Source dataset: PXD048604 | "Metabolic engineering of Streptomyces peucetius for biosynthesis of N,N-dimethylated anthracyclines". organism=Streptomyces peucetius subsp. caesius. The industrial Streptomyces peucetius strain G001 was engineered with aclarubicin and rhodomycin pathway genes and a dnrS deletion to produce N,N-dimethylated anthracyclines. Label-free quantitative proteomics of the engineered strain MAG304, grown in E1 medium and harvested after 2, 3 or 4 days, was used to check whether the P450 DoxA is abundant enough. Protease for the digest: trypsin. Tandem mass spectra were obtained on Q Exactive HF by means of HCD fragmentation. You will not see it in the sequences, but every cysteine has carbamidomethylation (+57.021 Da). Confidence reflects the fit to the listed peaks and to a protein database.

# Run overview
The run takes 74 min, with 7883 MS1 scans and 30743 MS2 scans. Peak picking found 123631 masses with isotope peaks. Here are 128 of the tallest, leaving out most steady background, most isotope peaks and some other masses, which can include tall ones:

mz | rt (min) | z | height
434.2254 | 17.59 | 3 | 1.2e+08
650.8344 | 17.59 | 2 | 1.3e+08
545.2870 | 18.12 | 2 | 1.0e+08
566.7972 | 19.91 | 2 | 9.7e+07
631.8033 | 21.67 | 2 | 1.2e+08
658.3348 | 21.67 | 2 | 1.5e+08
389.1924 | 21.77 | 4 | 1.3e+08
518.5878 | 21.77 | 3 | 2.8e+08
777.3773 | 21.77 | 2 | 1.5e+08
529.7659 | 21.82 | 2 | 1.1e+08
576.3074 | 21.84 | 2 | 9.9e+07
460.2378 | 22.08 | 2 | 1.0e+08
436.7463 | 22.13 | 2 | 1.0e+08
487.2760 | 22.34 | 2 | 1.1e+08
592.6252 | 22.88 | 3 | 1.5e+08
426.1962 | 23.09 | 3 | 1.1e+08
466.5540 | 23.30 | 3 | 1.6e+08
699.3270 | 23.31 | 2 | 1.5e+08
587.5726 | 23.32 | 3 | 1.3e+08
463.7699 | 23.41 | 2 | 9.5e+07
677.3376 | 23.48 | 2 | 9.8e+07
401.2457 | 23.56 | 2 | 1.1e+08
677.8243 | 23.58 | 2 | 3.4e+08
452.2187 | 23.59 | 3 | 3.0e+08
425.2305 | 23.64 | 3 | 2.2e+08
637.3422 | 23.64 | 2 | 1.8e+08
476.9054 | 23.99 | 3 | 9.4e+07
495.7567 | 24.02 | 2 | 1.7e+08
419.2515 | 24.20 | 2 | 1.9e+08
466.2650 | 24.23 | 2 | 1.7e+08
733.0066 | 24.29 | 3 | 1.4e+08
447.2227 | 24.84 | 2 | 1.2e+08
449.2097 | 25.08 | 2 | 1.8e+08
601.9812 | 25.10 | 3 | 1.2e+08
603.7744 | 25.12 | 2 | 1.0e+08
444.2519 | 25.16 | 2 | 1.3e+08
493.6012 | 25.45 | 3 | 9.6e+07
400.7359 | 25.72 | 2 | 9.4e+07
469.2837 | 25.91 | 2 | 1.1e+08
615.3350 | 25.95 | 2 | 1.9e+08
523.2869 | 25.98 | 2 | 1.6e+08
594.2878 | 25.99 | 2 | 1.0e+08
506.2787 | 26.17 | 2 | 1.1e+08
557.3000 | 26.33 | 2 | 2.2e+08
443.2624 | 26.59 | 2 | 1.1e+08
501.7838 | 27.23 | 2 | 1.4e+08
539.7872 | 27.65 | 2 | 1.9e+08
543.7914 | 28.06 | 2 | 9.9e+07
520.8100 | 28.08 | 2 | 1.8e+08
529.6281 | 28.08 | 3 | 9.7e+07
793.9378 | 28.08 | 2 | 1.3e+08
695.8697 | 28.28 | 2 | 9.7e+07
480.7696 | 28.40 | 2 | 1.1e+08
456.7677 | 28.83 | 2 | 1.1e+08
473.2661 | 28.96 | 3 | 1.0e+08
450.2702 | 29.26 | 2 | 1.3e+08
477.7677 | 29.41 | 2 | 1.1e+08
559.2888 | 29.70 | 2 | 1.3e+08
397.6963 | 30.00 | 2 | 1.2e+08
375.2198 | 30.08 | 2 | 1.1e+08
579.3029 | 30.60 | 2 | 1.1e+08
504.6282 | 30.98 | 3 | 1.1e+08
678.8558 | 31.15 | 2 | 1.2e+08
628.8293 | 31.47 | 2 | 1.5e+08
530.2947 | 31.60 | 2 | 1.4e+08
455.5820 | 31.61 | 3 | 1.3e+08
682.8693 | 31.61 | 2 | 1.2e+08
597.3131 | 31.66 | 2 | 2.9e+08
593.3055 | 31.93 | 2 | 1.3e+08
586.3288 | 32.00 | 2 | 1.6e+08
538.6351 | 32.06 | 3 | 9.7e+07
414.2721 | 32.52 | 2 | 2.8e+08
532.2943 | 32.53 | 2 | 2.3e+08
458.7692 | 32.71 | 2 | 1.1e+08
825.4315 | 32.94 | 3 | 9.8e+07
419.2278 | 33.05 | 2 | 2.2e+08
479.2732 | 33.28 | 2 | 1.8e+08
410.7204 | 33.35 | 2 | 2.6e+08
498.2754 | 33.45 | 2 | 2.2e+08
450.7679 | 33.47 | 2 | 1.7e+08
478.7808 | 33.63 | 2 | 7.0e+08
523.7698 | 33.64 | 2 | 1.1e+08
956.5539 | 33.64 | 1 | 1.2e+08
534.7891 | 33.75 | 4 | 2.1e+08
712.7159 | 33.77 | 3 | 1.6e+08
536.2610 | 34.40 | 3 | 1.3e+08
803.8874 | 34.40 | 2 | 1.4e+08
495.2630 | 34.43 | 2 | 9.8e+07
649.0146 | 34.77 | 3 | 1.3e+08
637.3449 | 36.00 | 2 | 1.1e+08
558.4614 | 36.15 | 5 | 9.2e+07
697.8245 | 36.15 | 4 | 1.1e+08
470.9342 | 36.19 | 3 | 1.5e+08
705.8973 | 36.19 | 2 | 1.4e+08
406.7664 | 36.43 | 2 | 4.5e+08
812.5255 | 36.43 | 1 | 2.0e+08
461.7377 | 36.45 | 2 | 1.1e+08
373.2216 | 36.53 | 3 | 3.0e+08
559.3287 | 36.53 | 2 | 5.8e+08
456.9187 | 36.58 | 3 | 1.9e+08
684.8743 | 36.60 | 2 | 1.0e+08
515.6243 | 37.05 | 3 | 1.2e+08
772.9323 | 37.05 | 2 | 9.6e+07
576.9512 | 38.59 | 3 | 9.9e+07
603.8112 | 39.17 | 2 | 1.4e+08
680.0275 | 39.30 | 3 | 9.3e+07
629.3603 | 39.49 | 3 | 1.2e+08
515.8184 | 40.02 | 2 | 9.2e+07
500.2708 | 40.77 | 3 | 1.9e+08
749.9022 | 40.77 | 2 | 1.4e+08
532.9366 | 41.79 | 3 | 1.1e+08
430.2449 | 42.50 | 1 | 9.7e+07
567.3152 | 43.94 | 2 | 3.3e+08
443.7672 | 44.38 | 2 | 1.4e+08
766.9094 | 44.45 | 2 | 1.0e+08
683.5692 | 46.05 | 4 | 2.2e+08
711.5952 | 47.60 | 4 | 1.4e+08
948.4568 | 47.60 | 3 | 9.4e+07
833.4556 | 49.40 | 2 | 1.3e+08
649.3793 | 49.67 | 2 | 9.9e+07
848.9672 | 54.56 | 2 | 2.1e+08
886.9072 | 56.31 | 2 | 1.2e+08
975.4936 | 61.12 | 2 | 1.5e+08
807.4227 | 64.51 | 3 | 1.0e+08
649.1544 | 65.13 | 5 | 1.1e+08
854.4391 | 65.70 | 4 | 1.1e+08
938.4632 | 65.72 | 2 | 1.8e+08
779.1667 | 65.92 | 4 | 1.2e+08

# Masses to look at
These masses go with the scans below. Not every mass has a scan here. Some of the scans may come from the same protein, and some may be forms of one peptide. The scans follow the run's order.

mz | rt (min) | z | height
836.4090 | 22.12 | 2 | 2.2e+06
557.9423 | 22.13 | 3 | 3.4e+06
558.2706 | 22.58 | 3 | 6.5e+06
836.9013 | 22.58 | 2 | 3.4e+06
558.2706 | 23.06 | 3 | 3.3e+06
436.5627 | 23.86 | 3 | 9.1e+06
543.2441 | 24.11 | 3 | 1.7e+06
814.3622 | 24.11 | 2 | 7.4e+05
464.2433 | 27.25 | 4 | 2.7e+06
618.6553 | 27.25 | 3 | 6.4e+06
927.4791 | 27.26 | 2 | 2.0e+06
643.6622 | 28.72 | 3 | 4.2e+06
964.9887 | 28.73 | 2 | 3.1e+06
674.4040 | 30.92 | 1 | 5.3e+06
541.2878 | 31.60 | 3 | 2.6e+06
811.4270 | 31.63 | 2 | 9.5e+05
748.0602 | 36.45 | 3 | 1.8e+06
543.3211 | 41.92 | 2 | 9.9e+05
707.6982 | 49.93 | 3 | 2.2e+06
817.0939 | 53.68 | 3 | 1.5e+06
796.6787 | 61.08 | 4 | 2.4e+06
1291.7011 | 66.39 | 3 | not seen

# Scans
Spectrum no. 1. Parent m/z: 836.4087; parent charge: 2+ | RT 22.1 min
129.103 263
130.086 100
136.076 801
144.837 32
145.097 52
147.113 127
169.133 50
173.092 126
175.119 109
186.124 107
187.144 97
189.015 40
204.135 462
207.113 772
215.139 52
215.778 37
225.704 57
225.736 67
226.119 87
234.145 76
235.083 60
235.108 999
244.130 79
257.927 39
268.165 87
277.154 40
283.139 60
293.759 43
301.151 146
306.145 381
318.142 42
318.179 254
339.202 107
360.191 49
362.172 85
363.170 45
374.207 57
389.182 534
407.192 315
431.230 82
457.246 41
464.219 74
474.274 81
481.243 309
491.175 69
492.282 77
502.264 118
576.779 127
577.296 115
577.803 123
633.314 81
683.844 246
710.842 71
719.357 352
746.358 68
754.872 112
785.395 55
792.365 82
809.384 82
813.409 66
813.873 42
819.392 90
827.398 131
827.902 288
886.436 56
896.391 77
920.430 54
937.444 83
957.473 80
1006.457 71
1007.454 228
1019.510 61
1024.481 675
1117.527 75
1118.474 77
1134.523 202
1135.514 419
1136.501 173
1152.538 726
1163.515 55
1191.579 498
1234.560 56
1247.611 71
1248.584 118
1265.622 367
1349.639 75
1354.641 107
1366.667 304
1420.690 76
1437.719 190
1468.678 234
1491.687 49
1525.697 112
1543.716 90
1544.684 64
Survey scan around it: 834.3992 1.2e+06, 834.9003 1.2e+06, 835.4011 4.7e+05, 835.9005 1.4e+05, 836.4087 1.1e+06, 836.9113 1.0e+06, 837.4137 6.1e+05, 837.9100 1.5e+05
Possible peptides:
1. YAATIQSQRGDYNGK (99%)
Fragment ions: 235.108 = b2 | 136.076 = imm. Y | 207.113 = a2 | 1152.538 = y10 | 1024.481 = y9 | 389.182 = b4-H2O | 1191.579 = b11 | 204.135 = y2 | 1135.514 = y10-NH3 | 306.145 = b3 | 1265.622 = y11 | 719.357 = y13 2+ | 407.192 = b4 | 481.243 = y4 | 1366.667 = y12 | 827.902 = parent-NH3 2+ | 129.103 = y1-H2O | 318.179 = y3 | 683.844 = y12 2+ | 1468.678 = b13 | 1007.454 = y9-NH3 | 1134.523 = y10-H2O | 1437.719 = y13 | 301.151 = y3-NH3 | 827.398 = parent-H2O 2+ | 147.113 = y1 | 576.779 = y10 2+ | 173.092 = int AT | 1248.584 = y11-NH3 | 502.264 = b5-H2O | 754.872 = y14 2+ | 1525.697 = b14 | 186.124 = y2-H2O | 1354.641 = b12 | 130.086 = y1-NH3 | 187.144 = int TI-CO | 226.119 = int AAT-H2O | 937.444 = y8 | 809.384 = y7 | 792.365 = y7-NH3 | 633.314 = y11 2+ | 244.130 = int AAT | 1420.690 = y13-NH3 | 1349.639 = y12-NH3 | 464.219 = y4-NH3 | 1247.611 = y11-H2O | 1006.457 = y9-H2O | 710.842 = y13-NH3 2+ | 746.358 = y14-NH3 2+ | 1019.510 = b9 | 920.430 = y8-NH3 | 145.097 = int AT-CO | 215.139 = int TI

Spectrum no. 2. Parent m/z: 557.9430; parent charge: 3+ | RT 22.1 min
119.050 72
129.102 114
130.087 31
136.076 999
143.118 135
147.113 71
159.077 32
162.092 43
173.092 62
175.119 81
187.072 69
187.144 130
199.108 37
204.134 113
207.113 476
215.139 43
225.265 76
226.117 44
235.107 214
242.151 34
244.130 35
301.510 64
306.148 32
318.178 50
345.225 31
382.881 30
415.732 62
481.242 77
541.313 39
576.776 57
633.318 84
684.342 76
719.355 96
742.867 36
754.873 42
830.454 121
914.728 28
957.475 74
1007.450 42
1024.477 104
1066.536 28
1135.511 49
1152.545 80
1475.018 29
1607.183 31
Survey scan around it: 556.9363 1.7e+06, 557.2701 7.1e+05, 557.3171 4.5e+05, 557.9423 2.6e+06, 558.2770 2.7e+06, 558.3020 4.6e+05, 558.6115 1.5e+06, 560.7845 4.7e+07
Same neutral mass as scan 1, in a different charge state and at about the same time. Shared peaks include that scan's y3, y4, y9, y10, y10 2+, y11 2+, y13 2+ and y14 2+.
Possible peptides:
1. YAATIQSQRGDYNGK (99%)
Fragment ions: 136.076 = imm. Y | 207.113 = a2 | 235.107 = b2 | 187.144 = int TI-CO | 129.102 = y1-H2O | 204.134 = y2 | 1024.477 = y9 | 719.355 = y13 2+ | 633.318 = y11 2+ | 1152.545 = y10 | 481.242 = y4 | 147.113 = y1 | 173.092 = int AT | 576.776 = y10 2+ | 318.178 = y3 | 1135.511 = y10-NH3 | 226.117 = int AAT-H2O | 215.139 = int TI | 1007.450 = y9-NH3 | 754.873 = y14 2+ | 244.130 = int AAT | 242.151 = int IQ | 306.148 = b3 | 130.087 = y1-NH3

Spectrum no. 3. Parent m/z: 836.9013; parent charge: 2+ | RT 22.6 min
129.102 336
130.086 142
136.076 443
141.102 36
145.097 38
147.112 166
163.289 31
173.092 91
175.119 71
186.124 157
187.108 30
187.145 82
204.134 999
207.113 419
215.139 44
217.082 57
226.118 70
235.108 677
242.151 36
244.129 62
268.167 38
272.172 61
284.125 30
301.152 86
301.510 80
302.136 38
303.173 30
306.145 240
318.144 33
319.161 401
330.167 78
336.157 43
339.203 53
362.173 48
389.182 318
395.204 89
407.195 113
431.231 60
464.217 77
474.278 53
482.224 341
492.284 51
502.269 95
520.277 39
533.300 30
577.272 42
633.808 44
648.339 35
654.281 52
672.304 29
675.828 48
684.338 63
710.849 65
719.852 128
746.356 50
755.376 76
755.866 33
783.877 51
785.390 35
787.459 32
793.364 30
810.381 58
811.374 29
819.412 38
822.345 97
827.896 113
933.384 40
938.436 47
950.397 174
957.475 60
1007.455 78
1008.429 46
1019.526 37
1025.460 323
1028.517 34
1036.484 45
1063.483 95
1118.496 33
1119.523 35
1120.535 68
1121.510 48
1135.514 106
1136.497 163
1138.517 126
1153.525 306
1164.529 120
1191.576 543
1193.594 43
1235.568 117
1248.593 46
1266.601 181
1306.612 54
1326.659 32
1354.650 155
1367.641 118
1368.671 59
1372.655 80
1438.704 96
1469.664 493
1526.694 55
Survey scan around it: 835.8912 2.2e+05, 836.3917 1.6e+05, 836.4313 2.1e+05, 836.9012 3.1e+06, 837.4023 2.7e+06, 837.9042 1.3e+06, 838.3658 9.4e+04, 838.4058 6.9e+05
Relative to scan 2, the neutral mass is about 0.98 Da heavier. The peaks in common include scan 2's b2, b3, y1 and y2. Shifted by that mass, divided by the ion's charge: that scan's y3 to 319.161, y4 to 482.224, y9 to 1025.460, y10 to 1153.525, y10 2+ to 577.272.
Possible peptides:
1. YAATIQSQRGDYN(deam)GK (99%)
Fragment ions: 204.134 = y2 | 235.108 = b2 | 1191.576 = b11 | 1469.664 = b13 | 136.076 = imm. Y | 207.113 = a2 | 319.161 = y3 | 482.224 = y4 | 129.102 = y1-H2O | 1025.460 = y9 | 389.182 = b4-H2O | 1153.525 = y10 | 306.145 = b3 | 1266.601 = y11 | 147.112 = y1 | 1136.497 = y10-NH3 | 186.124 = y2-H2O | 1354.650 = b12 | 130.086 = y1-NH3 | 719.852 = y13 2+ | 1367.641 = y12 | 407.195 = b4 | 827.896 = parent-H2O 2+ | 1135.514 = y10-H2O | 1438.704 = y13 | 502.269 = b5-H2O | 173.092 = int AT | 301.152 = y3-H2O | 187.145 = int TI-CO | 1007.455 = y9-H2O | 464.217 = y4-H2O | 755.376 = y14 2+ | 226.118 = int AAT-H2O | 710.849 = y13-H2O 2+ | 684.338 = y12 2+ | 244.129 = int AAT | 810.381 = y7 | 1526.694 = b14 | 654.281 = y6 | 492.284 = a5 | 746.356 = y14-H2O 2+ | 675.828 = y12-NH3 2+ | 938.436 = y8 | 1248.593 = y11-H2O | 1008.429 = y9-NH3 | 633.808 = y11 2+ | 215.139 = int TI | 577.272 = y10 2+ | 520.277 = b5 | 302.136 = y3-NH3 | 145.097 = int AT-CO | 1019.526 = b9 | 242.151 = int IQ | 648.339 = b6 | 187.108 = y2-NH3

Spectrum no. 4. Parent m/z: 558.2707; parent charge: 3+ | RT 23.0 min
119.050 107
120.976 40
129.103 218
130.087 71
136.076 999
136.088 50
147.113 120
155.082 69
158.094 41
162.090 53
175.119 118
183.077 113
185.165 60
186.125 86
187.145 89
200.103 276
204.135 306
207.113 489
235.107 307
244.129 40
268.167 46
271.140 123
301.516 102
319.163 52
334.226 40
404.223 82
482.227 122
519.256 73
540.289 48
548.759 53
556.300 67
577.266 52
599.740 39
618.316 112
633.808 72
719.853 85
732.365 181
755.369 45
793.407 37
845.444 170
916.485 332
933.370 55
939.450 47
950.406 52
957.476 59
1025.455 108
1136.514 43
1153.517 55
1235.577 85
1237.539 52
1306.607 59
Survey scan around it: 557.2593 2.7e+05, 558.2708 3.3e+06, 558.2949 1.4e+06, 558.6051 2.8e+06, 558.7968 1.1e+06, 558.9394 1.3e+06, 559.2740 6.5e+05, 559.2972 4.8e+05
Same neutral mass as scan 3, at another charge and at about the same time. Recurring here: that scan's y3, y4, y9, y10, y10 2+, y11 2+, y13 2+ and y14 2+.
Possible peptides:
1. YAATIQSQRGDYN(deam)GK (99%)
Fragment ions: 136.076 = imm. Y | 207.113 = a2 | 235.107 = b2 | 204.135 = y2 | 129.103 = y1-H2O | 482.227 = y4 | 147.113 = y1 | 1025.455 = y9 | 186.125 = y2-H2O | 719.853 = y13 2+ | 633.808 = y11 2+ | 130.087 = y1-NH3 | 1153.517 = y10 | 577.266 = y10 2+ | 319.163 = y3 | 755.369 = y14 2+ | 1136.514 = y10-NH3 | 244.129 = int AAT

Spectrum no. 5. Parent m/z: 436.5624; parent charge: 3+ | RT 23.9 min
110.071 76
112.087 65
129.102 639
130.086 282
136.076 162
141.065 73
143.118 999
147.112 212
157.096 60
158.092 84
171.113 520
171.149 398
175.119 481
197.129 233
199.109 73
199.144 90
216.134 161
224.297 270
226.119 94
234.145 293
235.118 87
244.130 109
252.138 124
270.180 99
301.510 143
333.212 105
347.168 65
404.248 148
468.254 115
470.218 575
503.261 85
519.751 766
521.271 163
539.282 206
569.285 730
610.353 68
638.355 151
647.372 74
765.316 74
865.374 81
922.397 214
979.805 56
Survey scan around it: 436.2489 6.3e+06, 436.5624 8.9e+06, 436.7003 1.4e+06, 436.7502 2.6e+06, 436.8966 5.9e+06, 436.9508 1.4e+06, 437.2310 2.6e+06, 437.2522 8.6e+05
Possible peptides:
1. AVVVGSYERGDR (99%)
Fragment ions: 143.118 = a2 | 519.751 = y9 2+ | 569.285 = y10 2+ | 129.102 = int VG-CO | 470.218 = y8 2+ | 171.113 = b2 | 175.119 = y1 | 171.149 = int VV-CO | 922.397 = y8-NH3 | 136.076 = imm. Y | 252.138 = y4 2+ | 244.130 = int VGS | 270.180 = b3 | 226.119 = int VGS-H2O | 199.144 = int VV | 503.261 = y4 | 158.092 = y1-NH3 | 865.374 = y7-NH3 | 347.168 = y3 | 112.087 = imm. R-NH3 | 157.096 = int VG

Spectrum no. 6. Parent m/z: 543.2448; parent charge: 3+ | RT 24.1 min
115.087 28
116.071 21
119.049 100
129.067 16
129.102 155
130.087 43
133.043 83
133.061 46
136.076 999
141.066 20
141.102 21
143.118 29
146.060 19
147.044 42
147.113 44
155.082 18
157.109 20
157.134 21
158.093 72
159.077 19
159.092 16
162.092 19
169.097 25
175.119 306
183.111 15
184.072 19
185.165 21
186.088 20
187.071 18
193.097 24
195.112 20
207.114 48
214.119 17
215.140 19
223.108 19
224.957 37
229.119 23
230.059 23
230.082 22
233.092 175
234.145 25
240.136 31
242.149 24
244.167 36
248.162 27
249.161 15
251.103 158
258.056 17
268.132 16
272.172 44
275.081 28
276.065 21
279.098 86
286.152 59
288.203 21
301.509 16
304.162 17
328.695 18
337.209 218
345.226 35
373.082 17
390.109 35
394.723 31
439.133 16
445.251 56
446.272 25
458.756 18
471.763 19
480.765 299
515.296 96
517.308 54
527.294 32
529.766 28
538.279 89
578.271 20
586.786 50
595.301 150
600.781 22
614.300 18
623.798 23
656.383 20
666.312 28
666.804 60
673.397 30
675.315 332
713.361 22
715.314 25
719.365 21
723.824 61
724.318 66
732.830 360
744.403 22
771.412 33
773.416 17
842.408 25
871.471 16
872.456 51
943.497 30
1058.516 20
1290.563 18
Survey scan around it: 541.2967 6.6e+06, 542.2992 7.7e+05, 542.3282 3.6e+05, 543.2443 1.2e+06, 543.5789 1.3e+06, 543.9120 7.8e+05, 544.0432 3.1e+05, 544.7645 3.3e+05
Possible peptides:
1. YDCNDATDRATGLR (99%)
Fragment ions: 136.076 = imm. Y | 732.830 = y13 2+ | 675.315 = y12 2+ | 175.119 = y1 | 480.765 = y9 2+ | 337.209 = y6 2+ | 251.103 = a2 | 595.301 = y11 2+ | 538.279 = y10 2+ | 279.098 = b2 | 133.043 = imm. C(cam) | 158.093 = y1-NH3 | 724.318 = y13-NH3 2+ | 723.824 = y13-H2O 2+ | 666.804 = y12-NH3 2+ | 445.251 = y8 2+ | 517.308 = y5 | 872.456 = y8-NH3 | 586.786 = y11-NH3 2+ | 345.226 = y3 | 390.109 = int DCN | 771.412 = y7-NH3 | 394.723 = y7 2+ | 943.497 = y9-NH3 | 275.081 = int CN | 666.312 = y12-H2O 2+ | 529.766 = y10-NH3 2+ | 446.272 = y4 | 276.065 = int DC | 288.203 = y2 | 141.066 = int TG-H2O | 1058.516 = y10-NH3 | 157.109 = y1-H2O | 656.383 = y6-NH3 | 159.077 = int TG | 471.763 = y9-H2O 2+ | 187.071 = int DA | 328.695 = y6-NH3 2+ | 439.133 = b3 | 871.471 = y8-H2O

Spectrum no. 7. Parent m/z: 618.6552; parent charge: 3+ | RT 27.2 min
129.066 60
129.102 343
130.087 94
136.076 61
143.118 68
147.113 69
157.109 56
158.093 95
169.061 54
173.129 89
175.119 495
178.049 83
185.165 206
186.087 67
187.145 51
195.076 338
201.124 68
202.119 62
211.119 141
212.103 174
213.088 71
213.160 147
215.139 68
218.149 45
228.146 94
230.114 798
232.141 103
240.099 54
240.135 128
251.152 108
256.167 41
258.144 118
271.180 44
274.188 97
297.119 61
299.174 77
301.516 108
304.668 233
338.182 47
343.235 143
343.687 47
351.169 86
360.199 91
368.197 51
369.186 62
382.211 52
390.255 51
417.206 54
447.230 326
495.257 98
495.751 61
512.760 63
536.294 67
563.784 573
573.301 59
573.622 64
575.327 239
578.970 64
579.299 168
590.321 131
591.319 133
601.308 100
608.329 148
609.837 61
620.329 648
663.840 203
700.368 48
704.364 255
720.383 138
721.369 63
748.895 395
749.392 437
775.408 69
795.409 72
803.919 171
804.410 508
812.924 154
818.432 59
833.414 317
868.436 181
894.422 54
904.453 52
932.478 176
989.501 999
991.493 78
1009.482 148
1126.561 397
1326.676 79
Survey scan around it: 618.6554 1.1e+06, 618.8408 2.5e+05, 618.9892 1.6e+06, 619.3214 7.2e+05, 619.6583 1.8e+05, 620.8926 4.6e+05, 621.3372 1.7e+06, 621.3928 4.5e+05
Possible peptides:
1. TQQGLSLHGVEEKSQGR (99%)
Fragment ions: 989.501 = y9 | 230.114 = b2 | 620.329 = y11 2+ | 563.784 = y10 2+ | 804.410 = y15-NH3 2+ | 175.119 = y1 | 749.392 = y14 2+ M+1 | 1126.561 = y10 | 748.895 = y14 2+ | 447.230 = y4 | 833.414 = y7 | 704.364 = y6 | 575.327 = y5 | 663.840 = y12 2+ | 868.436 = y16-NH3 2+ | 932.478 = y8 | 212.103 = b2-H2O | 803.919 = y15-H2O 2+ | 812.924 = y15 2+ | 720.383 = y13 2+ | 240.135 = int EK-H2O | 258.144 = int EK | 251.152 = int LH | 232.141 = y2 | 495.257 = y9 2+ | 158.093 = y1-NH3 | 360.199 = y3 | 173.129 = int LS-CO | 1326.676 = y12 | 299.174 = int QGL | 213.088 = b2-NH3 | 201.124 = int LS | 186.087 = int QG | 202.119 = a2 | 157.109 = y1-H2O | 417.206 = y7 2+ | 338.182 = int SLH | 343.687 = y6-H2O 2+

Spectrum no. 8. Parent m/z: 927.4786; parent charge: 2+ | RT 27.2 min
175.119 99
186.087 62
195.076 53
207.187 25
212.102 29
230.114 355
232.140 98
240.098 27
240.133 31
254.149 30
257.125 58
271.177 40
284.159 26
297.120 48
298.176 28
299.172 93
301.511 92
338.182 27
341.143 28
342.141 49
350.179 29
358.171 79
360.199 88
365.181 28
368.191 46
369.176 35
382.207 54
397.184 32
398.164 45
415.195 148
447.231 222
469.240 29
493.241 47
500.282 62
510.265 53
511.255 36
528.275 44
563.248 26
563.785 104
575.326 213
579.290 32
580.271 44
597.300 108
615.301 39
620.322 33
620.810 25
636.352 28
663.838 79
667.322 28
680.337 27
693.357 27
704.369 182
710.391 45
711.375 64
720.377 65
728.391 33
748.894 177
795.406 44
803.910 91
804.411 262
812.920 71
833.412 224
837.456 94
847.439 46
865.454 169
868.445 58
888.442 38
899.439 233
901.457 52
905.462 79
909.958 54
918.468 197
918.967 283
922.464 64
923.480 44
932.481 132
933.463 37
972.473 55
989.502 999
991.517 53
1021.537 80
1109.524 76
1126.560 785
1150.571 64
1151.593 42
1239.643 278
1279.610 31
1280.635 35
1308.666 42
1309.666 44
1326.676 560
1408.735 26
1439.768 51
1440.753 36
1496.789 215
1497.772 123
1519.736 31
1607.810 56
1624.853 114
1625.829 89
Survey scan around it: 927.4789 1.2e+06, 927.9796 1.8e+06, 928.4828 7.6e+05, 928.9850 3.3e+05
The same neutral mass as scan 7, in a different charge state and at about the same time. The peaks in common include scan 7's y10, y10 2+, y11 2+, y12, y12 2+, y13 2+, y14 2+ and y15 2+.
Possible peptides:
1. TQQGLSLHGVEEKSQGR (99%)
Fragment ions: 989.502 = y9 | 1126.560 = y10 | 1326.676 = y12 | 230.114 = b2 | 918.967 = parent-NH3 2+ | 1239.643 = y11 | 804.411 = y15-NH3 2+ | 833.412 = y7 | 447.231 = y4 | 1496.789 = y14 | 575.326 = y5 | 918.468 = parent-H2O 2+ | 704.369 = y6 | 748.894 = y14 2+ | 865.454 = b8 | 415.195 = b4 | 932.481 = y8 | 1624.853 = y15 | 597.300 = b6-H2O | 563.785 = y10 2+ | 175.119 = y1 | 232.140 = y2 | 837.456 = a8 | 299.172 = int QGL | 803.910 = y15-H2O 2+ | 360.199 = y3 | 1021.537 = b10 | 663.838 = y12 2+ | 358.171 = b3 | 1109.524 = y10-NH3 | 812.920 = y15 2+ | 720.377 = y13 2+ | 1150.571 = b11 | 711.375 = b7-NH3 | 922.464 = b9 | 500.282 = a5 | 186.087 = int QG | 257.125 = int QQ | 868.445 = y16-NH3 2+ | 1607.810 = y15-NH3 | 972.473 = y9-NH3 | 510.265 = b5-H2O | 1439.768 = y13 | 847.439 = b8-H2O | 398.164 = b4-NH3 | 710.391 = b7-H2O | 528.275 = b5 | 1309.666 = y12-NH3 | 1308.666 = y12-H2O | 615.301 = b6 | 511.255 = b5-NH3 | 728.391 = b7 | 620.322 = y11 2+ | 397.184 = b4-H2O | 1279.610 = b12 | 212.102 = b2-H2O | 341.143 = b3-NH3 | 338.182 = int SLH

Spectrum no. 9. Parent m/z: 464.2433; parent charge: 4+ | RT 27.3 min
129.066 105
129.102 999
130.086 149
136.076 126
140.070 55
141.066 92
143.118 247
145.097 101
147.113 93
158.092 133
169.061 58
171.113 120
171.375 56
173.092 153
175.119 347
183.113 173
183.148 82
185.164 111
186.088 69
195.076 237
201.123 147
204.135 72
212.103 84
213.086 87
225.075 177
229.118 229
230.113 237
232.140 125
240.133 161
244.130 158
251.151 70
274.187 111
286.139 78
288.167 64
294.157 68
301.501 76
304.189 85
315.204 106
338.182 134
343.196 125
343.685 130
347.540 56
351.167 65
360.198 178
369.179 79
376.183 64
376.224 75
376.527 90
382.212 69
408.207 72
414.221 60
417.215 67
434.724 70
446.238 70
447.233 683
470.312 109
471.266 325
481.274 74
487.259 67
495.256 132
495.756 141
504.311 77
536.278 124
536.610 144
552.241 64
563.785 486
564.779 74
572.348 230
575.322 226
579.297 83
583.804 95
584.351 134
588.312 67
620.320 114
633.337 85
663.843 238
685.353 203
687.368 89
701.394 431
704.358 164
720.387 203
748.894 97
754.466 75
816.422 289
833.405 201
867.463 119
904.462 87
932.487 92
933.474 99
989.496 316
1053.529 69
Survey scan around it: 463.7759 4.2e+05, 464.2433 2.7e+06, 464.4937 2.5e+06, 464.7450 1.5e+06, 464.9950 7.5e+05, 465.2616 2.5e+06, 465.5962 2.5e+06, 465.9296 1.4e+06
The same neutral mass as scan 7, at another charge and at about the same time. Shared peaks include that scan's y8, y9, y9 2+, y10 2+, y11 2+, y12 2+, y13 2+ and y14 2+.
Possible peptides:
1. TQQGLSLHGVEEKSQGR (99%)
Fragment ions: 447.233 = y4 | 563.785 = y10 2+ | 175.119 = y1 | 989.496 = y9 | 663.843 = y12 2+ | 230.113 = b2 | 575.322 = y5 | 720.387 = y13 2+ | 833.405 = y7 | 360.198 = y3 | 704.358 = y6 | 495.756 = y9 2+ M+1 | 338.182 = int SLH | 158.092 = y1-NH3 | 495.256 = y9 2+ | 343.685 = y6-H2O 2+ | 232.140 = y2 | 620.320 = y11 2+ | 748.894 = y14 2+ | 932.487 = y8 | 213.086 = b2-NH3 | 904.462 = b9-H2O | 212.103 = b2-H2O | 286.139 = int GVE | 408.207 = y7-H2O 2+ | 294.157 = int HGV | 417.215 = y7 2+ | 288.167 = y5 2+
Likely also present: TAAVIPAAGR [z=2] - 173.092 = b2 | 244.130 = b3 | 343.196 = b4 | 471.266 = y5 | 584.351 = y6

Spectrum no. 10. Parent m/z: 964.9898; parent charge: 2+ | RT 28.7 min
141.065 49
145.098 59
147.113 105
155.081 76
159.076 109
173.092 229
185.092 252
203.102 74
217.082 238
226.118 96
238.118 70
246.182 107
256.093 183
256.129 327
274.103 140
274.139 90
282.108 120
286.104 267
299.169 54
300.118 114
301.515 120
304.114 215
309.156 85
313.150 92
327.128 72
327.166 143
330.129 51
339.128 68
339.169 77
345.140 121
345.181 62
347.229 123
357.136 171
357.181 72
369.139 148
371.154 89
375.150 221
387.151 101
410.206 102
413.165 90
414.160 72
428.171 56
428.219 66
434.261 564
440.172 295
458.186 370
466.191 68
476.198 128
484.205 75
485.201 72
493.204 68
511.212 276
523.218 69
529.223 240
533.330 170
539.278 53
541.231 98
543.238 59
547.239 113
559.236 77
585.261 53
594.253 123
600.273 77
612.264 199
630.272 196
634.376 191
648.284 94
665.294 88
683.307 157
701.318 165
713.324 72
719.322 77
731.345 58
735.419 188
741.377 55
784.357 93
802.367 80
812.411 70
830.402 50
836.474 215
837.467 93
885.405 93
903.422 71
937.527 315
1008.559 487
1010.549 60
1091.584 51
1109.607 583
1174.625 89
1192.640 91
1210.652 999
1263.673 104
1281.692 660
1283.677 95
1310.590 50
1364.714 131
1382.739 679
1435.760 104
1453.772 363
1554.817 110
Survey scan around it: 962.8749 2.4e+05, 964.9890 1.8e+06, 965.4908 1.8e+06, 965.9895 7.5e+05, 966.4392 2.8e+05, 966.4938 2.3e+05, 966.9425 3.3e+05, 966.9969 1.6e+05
Possible peptides:
1. ASDTTATATTATTTTVSTVK (99%)
Fragment ions: 1210.652 = y12 | 1382.739 = y14 | 1281.692 = y13 | 1109.607 = y11 | 434.261 = y4 | 1008.559 = y10 | 458.186 = b5-H2O | 1453.772 = y15 | 256.129 = int TTA-H2O | 937.527 = y9 | 286.104 = int SDT-H2O | 185.092 = int TT-H2O | 529.223 = b6-H2O | 217.082 = int DT | 173.092 = int TA | 375.150 = b4 | 304.114 = int SDT | 836.474 = y8 | 630.272 = b7-H2O | 634.376 = y6 | 735.419 = y7 | 256.093 = b3-H2O | 533.330 = y5 | 274.103 = b3 | 476.198 = b5 | 347.229 = y3 | 547.239 = b6 | 1554.817 = y16 | 159.076 = b2 | 246.182 = y2 | 147.113 = y1 | 1263.673 = y13-H2O | 1435.760 = y15-H2O | 648.284 = b7 | 1192.640 = y12-H2O | 274.139 = int TTA | 719.322 = b8 | 155.081 = int TA-H2O | 203.102 = int TT | 145.098 = int TA-CO | 141.065 = b2-H2O

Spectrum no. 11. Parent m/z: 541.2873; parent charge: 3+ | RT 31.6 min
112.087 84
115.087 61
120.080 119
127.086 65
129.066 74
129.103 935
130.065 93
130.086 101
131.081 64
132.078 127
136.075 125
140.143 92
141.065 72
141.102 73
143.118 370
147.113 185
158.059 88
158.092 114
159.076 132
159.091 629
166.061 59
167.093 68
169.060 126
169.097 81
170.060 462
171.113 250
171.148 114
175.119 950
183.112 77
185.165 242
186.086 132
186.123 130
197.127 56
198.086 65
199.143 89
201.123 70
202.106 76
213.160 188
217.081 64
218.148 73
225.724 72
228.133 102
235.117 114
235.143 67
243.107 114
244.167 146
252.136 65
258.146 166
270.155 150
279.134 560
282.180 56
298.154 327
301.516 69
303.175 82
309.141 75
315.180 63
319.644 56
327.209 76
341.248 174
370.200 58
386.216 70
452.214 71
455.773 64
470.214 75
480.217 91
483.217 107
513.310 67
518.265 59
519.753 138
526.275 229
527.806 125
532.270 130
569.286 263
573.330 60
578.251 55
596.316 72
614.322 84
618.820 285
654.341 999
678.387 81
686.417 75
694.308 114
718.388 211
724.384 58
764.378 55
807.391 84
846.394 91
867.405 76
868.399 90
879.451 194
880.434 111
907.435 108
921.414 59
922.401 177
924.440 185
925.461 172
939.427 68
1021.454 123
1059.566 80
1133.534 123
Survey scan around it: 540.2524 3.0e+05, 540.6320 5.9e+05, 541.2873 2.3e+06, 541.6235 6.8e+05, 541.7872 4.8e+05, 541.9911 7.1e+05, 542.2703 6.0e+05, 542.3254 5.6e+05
Compared with scan 5, this peptide measures about 314.17 Da heavier. Recurring here: that scan's y1, y4 2+, y8 2+, y9 2+ and y10 2+.
Possible peptides:
1. WKAVVVGSYERGDR (99%)
Fragment ions: 654.341 = y12 2+ | 175.119 = y1 | 159.091 = imm. W | 298.154 = b2-NH3 | 618.820 = y11 2+ | 569.286 = y10 2+ | 718.388 = y13 2+ | 922.401 = y8-NH3 | 519.753 = y9 2+ | 136.075 = imm. Y | 1021.454 = y9-NH3 | 158.092 = b2 2+ | 112.087 = imm. R-NH3 | 470.214 = y8 2+ | 386.216 = b3 | 939.427 = y8 | 252.136 = y4 2+ | 315.180 = b2 | 921.414 = y8-H2O | 724.384 = b13 2+

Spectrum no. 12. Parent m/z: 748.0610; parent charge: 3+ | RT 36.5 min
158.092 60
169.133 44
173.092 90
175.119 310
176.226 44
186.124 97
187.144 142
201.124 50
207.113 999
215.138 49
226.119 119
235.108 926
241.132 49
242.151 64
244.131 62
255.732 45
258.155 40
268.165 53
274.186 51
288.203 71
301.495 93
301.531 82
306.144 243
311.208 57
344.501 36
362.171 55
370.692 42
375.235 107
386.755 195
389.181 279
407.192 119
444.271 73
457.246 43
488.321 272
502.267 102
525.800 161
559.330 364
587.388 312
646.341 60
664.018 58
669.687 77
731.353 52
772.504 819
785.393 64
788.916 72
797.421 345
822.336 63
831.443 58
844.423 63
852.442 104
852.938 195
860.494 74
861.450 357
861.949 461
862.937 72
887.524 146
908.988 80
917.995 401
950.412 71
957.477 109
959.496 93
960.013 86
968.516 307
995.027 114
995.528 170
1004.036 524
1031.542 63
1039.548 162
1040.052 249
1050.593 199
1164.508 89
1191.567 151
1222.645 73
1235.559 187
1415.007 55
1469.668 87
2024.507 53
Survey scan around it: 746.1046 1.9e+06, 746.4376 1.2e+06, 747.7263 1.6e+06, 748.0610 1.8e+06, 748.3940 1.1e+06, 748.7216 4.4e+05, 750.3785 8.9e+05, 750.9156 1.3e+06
Possible peptides:
1. YAATIQSQRGDYN(deam)GKVLSIR via the M+1 peak (90%)
Fragment ions: 207.113 = a2 | 235.108 = b2 | 772.504 = y7 | 1004.036 = y18 2+ | 861.949 = y15 2+ M+1 | 917.995 = y16 2+ | 861.450 = y15 2+ | 797.421 = y14 2+ | 587.388 = y5 | 175.119 = y1 | 968.516 = y17 2+ | 389.181 = b4-H2O | 488.321 = y4 | 1040.052 = y19 2+ M+1 | 306.144 = b3 | 1050.593 = y9 | 386.755 = y7 2+ | 852.938 = y15-NH3 2+ | 995.528 = y18-NH3 2+ | 1039.548 = y19 2+ | 525.800 = y9 2+ | 1191.567 = b11 | 887.524 = y8 | 187.144 = int TI-CO | 407.192 = b4 | 226.119 = int AAT-H2O | 995.027 = y18-H2O 2+ | 375.235 = y3 | 852.442 = y15-H2O 2+ | 502.267 = b5-H2O | 186.124 = int GK | 173.092 = int AT | 1469.668 = b13 | 908.988 = y16-H2O 2+ | 669.687 = y18 3+ | 1222.645 = y11 | 444.271 = y8 2+ | 288.203 = y2 | 242.151 = int IQ | 244.131 = int AAT | 158.092 = y1-NH3 | 201.124 = int LS | 215.138 = int TI

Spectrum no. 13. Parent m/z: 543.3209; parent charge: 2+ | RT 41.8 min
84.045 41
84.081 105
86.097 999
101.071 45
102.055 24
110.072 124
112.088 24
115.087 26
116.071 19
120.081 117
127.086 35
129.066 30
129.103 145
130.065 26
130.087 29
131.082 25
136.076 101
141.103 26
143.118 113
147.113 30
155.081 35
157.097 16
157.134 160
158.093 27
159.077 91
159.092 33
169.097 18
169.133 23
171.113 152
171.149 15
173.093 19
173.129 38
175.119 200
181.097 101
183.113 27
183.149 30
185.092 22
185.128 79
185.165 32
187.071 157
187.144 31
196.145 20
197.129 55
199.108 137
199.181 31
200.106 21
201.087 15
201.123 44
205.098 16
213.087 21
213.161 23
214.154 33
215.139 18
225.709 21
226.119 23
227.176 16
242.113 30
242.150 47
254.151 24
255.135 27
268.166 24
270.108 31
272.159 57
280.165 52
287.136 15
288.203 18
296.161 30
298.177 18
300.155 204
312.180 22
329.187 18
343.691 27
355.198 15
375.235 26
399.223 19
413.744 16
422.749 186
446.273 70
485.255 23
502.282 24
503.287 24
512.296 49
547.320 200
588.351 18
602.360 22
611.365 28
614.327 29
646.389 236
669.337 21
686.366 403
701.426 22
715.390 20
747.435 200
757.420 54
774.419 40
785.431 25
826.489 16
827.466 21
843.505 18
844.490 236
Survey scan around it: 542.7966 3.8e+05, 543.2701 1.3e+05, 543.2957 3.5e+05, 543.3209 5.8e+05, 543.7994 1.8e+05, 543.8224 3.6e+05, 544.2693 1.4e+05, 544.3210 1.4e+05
Possible peptides:
1. AGLPTVTASLR (99%)
Fragment ions: 86.097 = imm. L/I | 646.389 = y6 | 844.490 = y8 | 547.320 = y5 | 175.119 = y1 | 747.435 = y7 | 422.749 = y8 2+ | 446.273 = y4 | 272.159 = int VTA | 280.165 = int PTV-H2O | 242.150 = b3 | 101.071 = a2 | 214.154 = a3 | 129.066 = b2 | 158.093 = y1-NH3 | 375.235 = y3 | 254.151 = int VTA-H2O | 112.088 = imm. R-NH3 | 268.166 = int GLP | 827.466 = y8-NH3 | 399.223 = int PTVT | 288.203 = y2 | 298.177 = int PTV | 413.744 = y8-H2O 2+

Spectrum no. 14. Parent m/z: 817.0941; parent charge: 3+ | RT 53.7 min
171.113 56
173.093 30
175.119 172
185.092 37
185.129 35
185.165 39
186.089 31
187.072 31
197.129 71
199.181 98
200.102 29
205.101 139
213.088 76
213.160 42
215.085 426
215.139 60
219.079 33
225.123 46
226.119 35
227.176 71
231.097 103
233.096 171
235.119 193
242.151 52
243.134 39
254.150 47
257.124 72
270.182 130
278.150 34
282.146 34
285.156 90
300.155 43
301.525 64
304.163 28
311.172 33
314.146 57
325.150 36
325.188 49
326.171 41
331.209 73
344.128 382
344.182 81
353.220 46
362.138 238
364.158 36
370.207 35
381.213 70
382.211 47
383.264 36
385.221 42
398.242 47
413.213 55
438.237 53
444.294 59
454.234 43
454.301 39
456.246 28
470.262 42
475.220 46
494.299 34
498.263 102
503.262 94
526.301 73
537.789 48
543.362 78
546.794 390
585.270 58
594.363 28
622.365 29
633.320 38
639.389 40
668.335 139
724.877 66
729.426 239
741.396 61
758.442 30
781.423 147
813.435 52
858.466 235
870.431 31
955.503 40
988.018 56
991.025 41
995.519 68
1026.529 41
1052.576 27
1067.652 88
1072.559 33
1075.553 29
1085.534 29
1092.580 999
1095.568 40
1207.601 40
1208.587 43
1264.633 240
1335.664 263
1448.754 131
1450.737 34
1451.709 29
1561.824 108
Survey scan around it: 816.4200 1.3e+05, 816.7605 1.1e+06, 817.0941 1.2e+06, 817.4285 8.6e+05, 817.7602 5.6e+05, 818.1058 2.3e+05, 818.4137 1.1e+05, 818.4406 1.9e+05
Possible peptides:
1. MTELGAQGVLLAGDPHEGEVLGVR via the M+1 peak (95%)
Fragment ions: 1092.580 = y10 | 215.085 = b2-H2O | 546.794 = y10 2+ | 344.128 = b3-H2O | 1335.664 = y13 | 1264.633 = y12 | 729.426 = y7 | 362.138 = b3 | 858.466 = y8 | 235.119 = int PH | 175.119 = y1 | 233.096 = b2 | 781.423 = y15 2+ | 668.335 = y13 2+ | 205.101 = a2 | 1448.754 = y14 | 270.182 = int GVL | 1561.824 = y15 | 231.097 = int TE | 498.263 = y9 2+ | 199.181 = int LL-CO | 285.156 = int QGV | 344.182 = int TEL | 543.362 = y5 | 213.088 = int DP | 331.209 = y3 | 257.124 = int GAQ | 227.176 = int LL | 995.519 = y9 | 724.877 = y14 2+ | 215.139 = int EL-CO | 444.294 = y4 | 585.270 = b6-H2O | 314.146 = int GAQG | 171.113 = int LG | 242.151 = int LGA | 537.789 = y10-H2O 2+ | 398.242 = int QGVL | 225.123 = int EL-H2O | 475.220 = b4 | 300.155 = int ELG | 213.160 = int VL | 326.171 = int TEL-H2O | 1207.601 = y11 | 185.165 = int VL-CO | 243.134 = int EL | 185.092 = int DP-CO | 383.264 = int GVLL | 185.129 = int LA | 370.207 = int LGAQ | 282.146 = int ELG-H2O | 186.089 = int QG | 187.072 = int EG | 1075.553 = y10-NH3 | 200.102 = int AQ

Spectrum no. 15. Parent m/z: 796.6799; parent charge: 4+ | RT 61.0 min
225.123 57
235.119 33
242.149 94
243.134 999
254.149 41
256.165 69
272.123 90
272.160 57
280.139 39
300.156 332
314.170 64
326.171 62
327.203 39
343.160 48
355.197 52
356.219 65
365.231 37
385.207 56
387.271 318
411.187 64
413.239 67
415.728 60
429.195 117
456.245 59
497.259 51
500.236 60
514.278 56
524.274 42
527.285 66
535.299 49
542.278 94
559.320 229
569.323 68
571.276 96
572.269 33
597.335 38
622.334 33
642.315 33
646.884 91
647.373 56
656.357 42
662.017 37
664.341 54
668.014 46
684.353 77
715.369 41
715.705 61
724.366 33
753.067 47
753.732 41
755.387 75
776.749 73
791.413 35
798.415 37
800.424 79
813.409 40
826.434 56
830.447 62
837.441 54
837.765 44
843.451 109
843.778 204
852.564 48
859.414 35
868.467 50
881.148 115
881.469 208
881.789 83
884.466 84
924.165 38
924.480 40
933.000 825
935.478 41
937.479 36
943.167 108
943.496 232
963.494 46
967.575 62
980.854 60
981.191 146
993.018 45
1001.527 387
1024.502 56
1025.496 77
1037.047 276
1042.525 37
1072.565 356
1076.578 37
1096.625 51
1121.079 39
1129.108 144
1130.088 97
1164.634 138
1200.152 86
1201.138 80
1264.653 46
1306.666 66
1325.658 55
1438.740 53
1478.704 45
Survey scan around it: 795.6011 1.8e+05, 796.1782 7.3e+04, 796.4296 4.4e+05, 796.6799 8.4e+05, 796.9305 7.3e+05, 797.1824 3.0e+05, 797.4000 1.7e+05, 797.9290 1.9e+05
Possible peptides: none found

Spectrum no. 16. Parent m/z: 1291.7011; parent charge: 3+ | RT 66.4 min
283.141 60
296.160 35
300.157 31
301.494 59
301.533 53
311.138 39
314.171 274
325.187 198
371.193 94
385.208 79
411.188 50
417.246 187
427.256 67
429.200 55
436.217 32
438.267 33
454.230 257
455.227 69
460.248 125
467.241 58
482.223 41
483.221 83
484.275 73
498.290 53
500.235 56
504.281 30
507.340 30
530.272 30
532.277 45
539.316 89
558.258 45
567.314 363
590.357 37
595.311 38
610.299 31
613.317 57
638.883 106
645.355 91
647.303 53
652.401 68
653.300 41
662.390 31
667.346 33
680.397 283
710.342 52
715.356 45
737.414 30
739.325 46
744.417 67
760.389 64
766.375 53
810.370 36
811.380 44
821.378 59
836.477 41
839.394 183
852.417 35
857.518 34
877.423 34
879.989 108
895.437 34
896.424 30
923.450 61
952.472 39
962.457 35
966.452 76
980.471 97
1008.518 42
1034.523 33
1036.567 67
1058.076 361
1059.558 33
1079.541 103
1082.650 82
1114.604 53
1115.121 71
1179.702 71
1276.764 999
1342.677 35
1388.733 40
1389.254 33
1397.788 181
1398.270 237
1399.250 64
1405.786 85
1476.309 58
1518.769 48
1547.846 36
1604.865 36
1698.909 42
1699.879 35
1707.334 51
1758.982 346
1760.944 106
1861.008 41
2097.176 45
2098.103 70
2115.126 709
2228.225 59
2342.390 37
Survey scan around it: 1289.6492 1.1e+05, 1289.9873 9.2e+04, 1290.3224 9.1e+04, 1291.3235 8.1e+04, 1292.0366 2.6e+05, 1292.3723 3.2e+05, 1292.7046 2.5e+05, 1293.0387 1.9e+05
Possible peptides:
1. LAELADFYGVPVQELLPGTTPGGAAEPPPKLVLDLER (99%)
Fragment ions: 1276.764 = y11 | 2115.126 = b20 | 567.314 = int PVQEL | 1058.076 = y21 2+ | 1758.982 = y17 | 680.397 = int PVQELL | 314.171 = b3 | 454.230 = int PVQE | 325.187 = int PVQ | 417.246 = y3 | 1397.788 = y27 2+ | 879.989 = y17 2+ | 638.883 = y11 2+ | 1079.541 = b10 | 980.471 = b9 | 371.193 = int QEL | 645.355 = y5 | 1405.786 = y12 | 483.221 = int PGGAAE | 1082.650 = y9 | 385.208 = int AELA | 484.275 = int QELL | 1179.702 = y10 | 2098.103 = b20-NH3 | 427.256 = b4 | 744.417 = y6 | 760.389 = b7 | 923.450 = b8 | 283.141 = int PGGA | 2228.225 = y22 | 613.317 = b6 | 429.200 = int ELAD | 498.290 = b5 | 1114.604 = y22 2+ | 532.277 = y4 | 311.138 = int FY | 952.472 = a9 | 595.311 = b6-H2O | 590.357 = y10 2+ | 296.160 = b3-H2O | 962.457 = b9-H2O | 857.518 = y7 | 1389.254 = y27-NH3 2+ | 300.157 = int LAD

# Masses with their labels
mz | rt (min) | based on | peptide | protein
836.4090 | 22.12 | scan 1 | YAATIQSQRGDYNGK | bldD
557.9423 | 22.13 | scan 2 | YAATIQSQRGDYNGK | bldD
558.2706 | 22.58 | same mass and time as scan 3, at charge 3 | YAATIQSQRGDYN(deam)GK | bldD
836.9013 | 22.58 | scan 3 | YAATIQSQRGDYN(deam)GK | bldD
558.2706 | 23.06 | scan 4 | YAATIQSQRGDYN(deam)GK | bldD
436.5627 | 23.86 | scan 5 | AVVVGSYERGDR | bldD
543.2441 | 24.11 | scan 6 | YDCNDATDRATGLR | -
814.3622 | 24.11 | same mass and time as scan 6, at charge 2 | YDCNDATDRATGLR | -
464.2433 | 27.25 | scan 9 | TQQGLSLHGVEEKSQGR | bldD
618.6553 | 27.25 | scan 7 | TQQGLSLHGVEEKSQGR | bldD
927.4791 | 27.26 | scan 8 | TQQGLSLHGVEEKSQGR | bldD
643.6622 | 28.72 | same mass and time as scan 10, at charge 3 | ASDTTATATTATTTTVSTVK | -
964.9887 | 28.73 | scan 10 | ASDTTATATTATTTTVSTVK | -
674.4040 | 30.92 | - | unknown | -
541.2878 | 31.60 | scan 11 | WKAVVVGSYERGDR | bldD
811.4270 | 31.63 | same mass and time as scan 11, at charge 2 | WKAVVVGSYERGDR | bldD
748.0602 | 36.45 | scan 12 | YAATIQSQRGDYN(deam)GKVLSIR via the M+1 peak | bldD
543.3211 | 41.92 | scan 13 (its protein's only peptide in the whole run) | AGLPTVTASLR | Dipeptidase (A0ABY6I1J4) (rests on one peptide)
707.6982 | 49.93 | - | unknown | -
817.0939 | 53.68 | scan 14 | MTELGAQGVLLAGDPHEGEVLGVR via the M+1 peak | -
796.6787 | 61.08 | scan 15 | unknown | -
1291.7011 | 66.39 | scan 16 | LAELADFYGVPVQELLPGTTPGGAAEPPPKLVLDLER | bldD

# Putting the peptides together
- Scans 1, 2, 3, 4, 5, 7, 8, 9, 11, 12 and 16: 6 peptides of Transcriptional regulator BldD (bldD, A0ABY6I274). These scans cover residues 18-48, 55-91 and 106-125 of its 166 residues.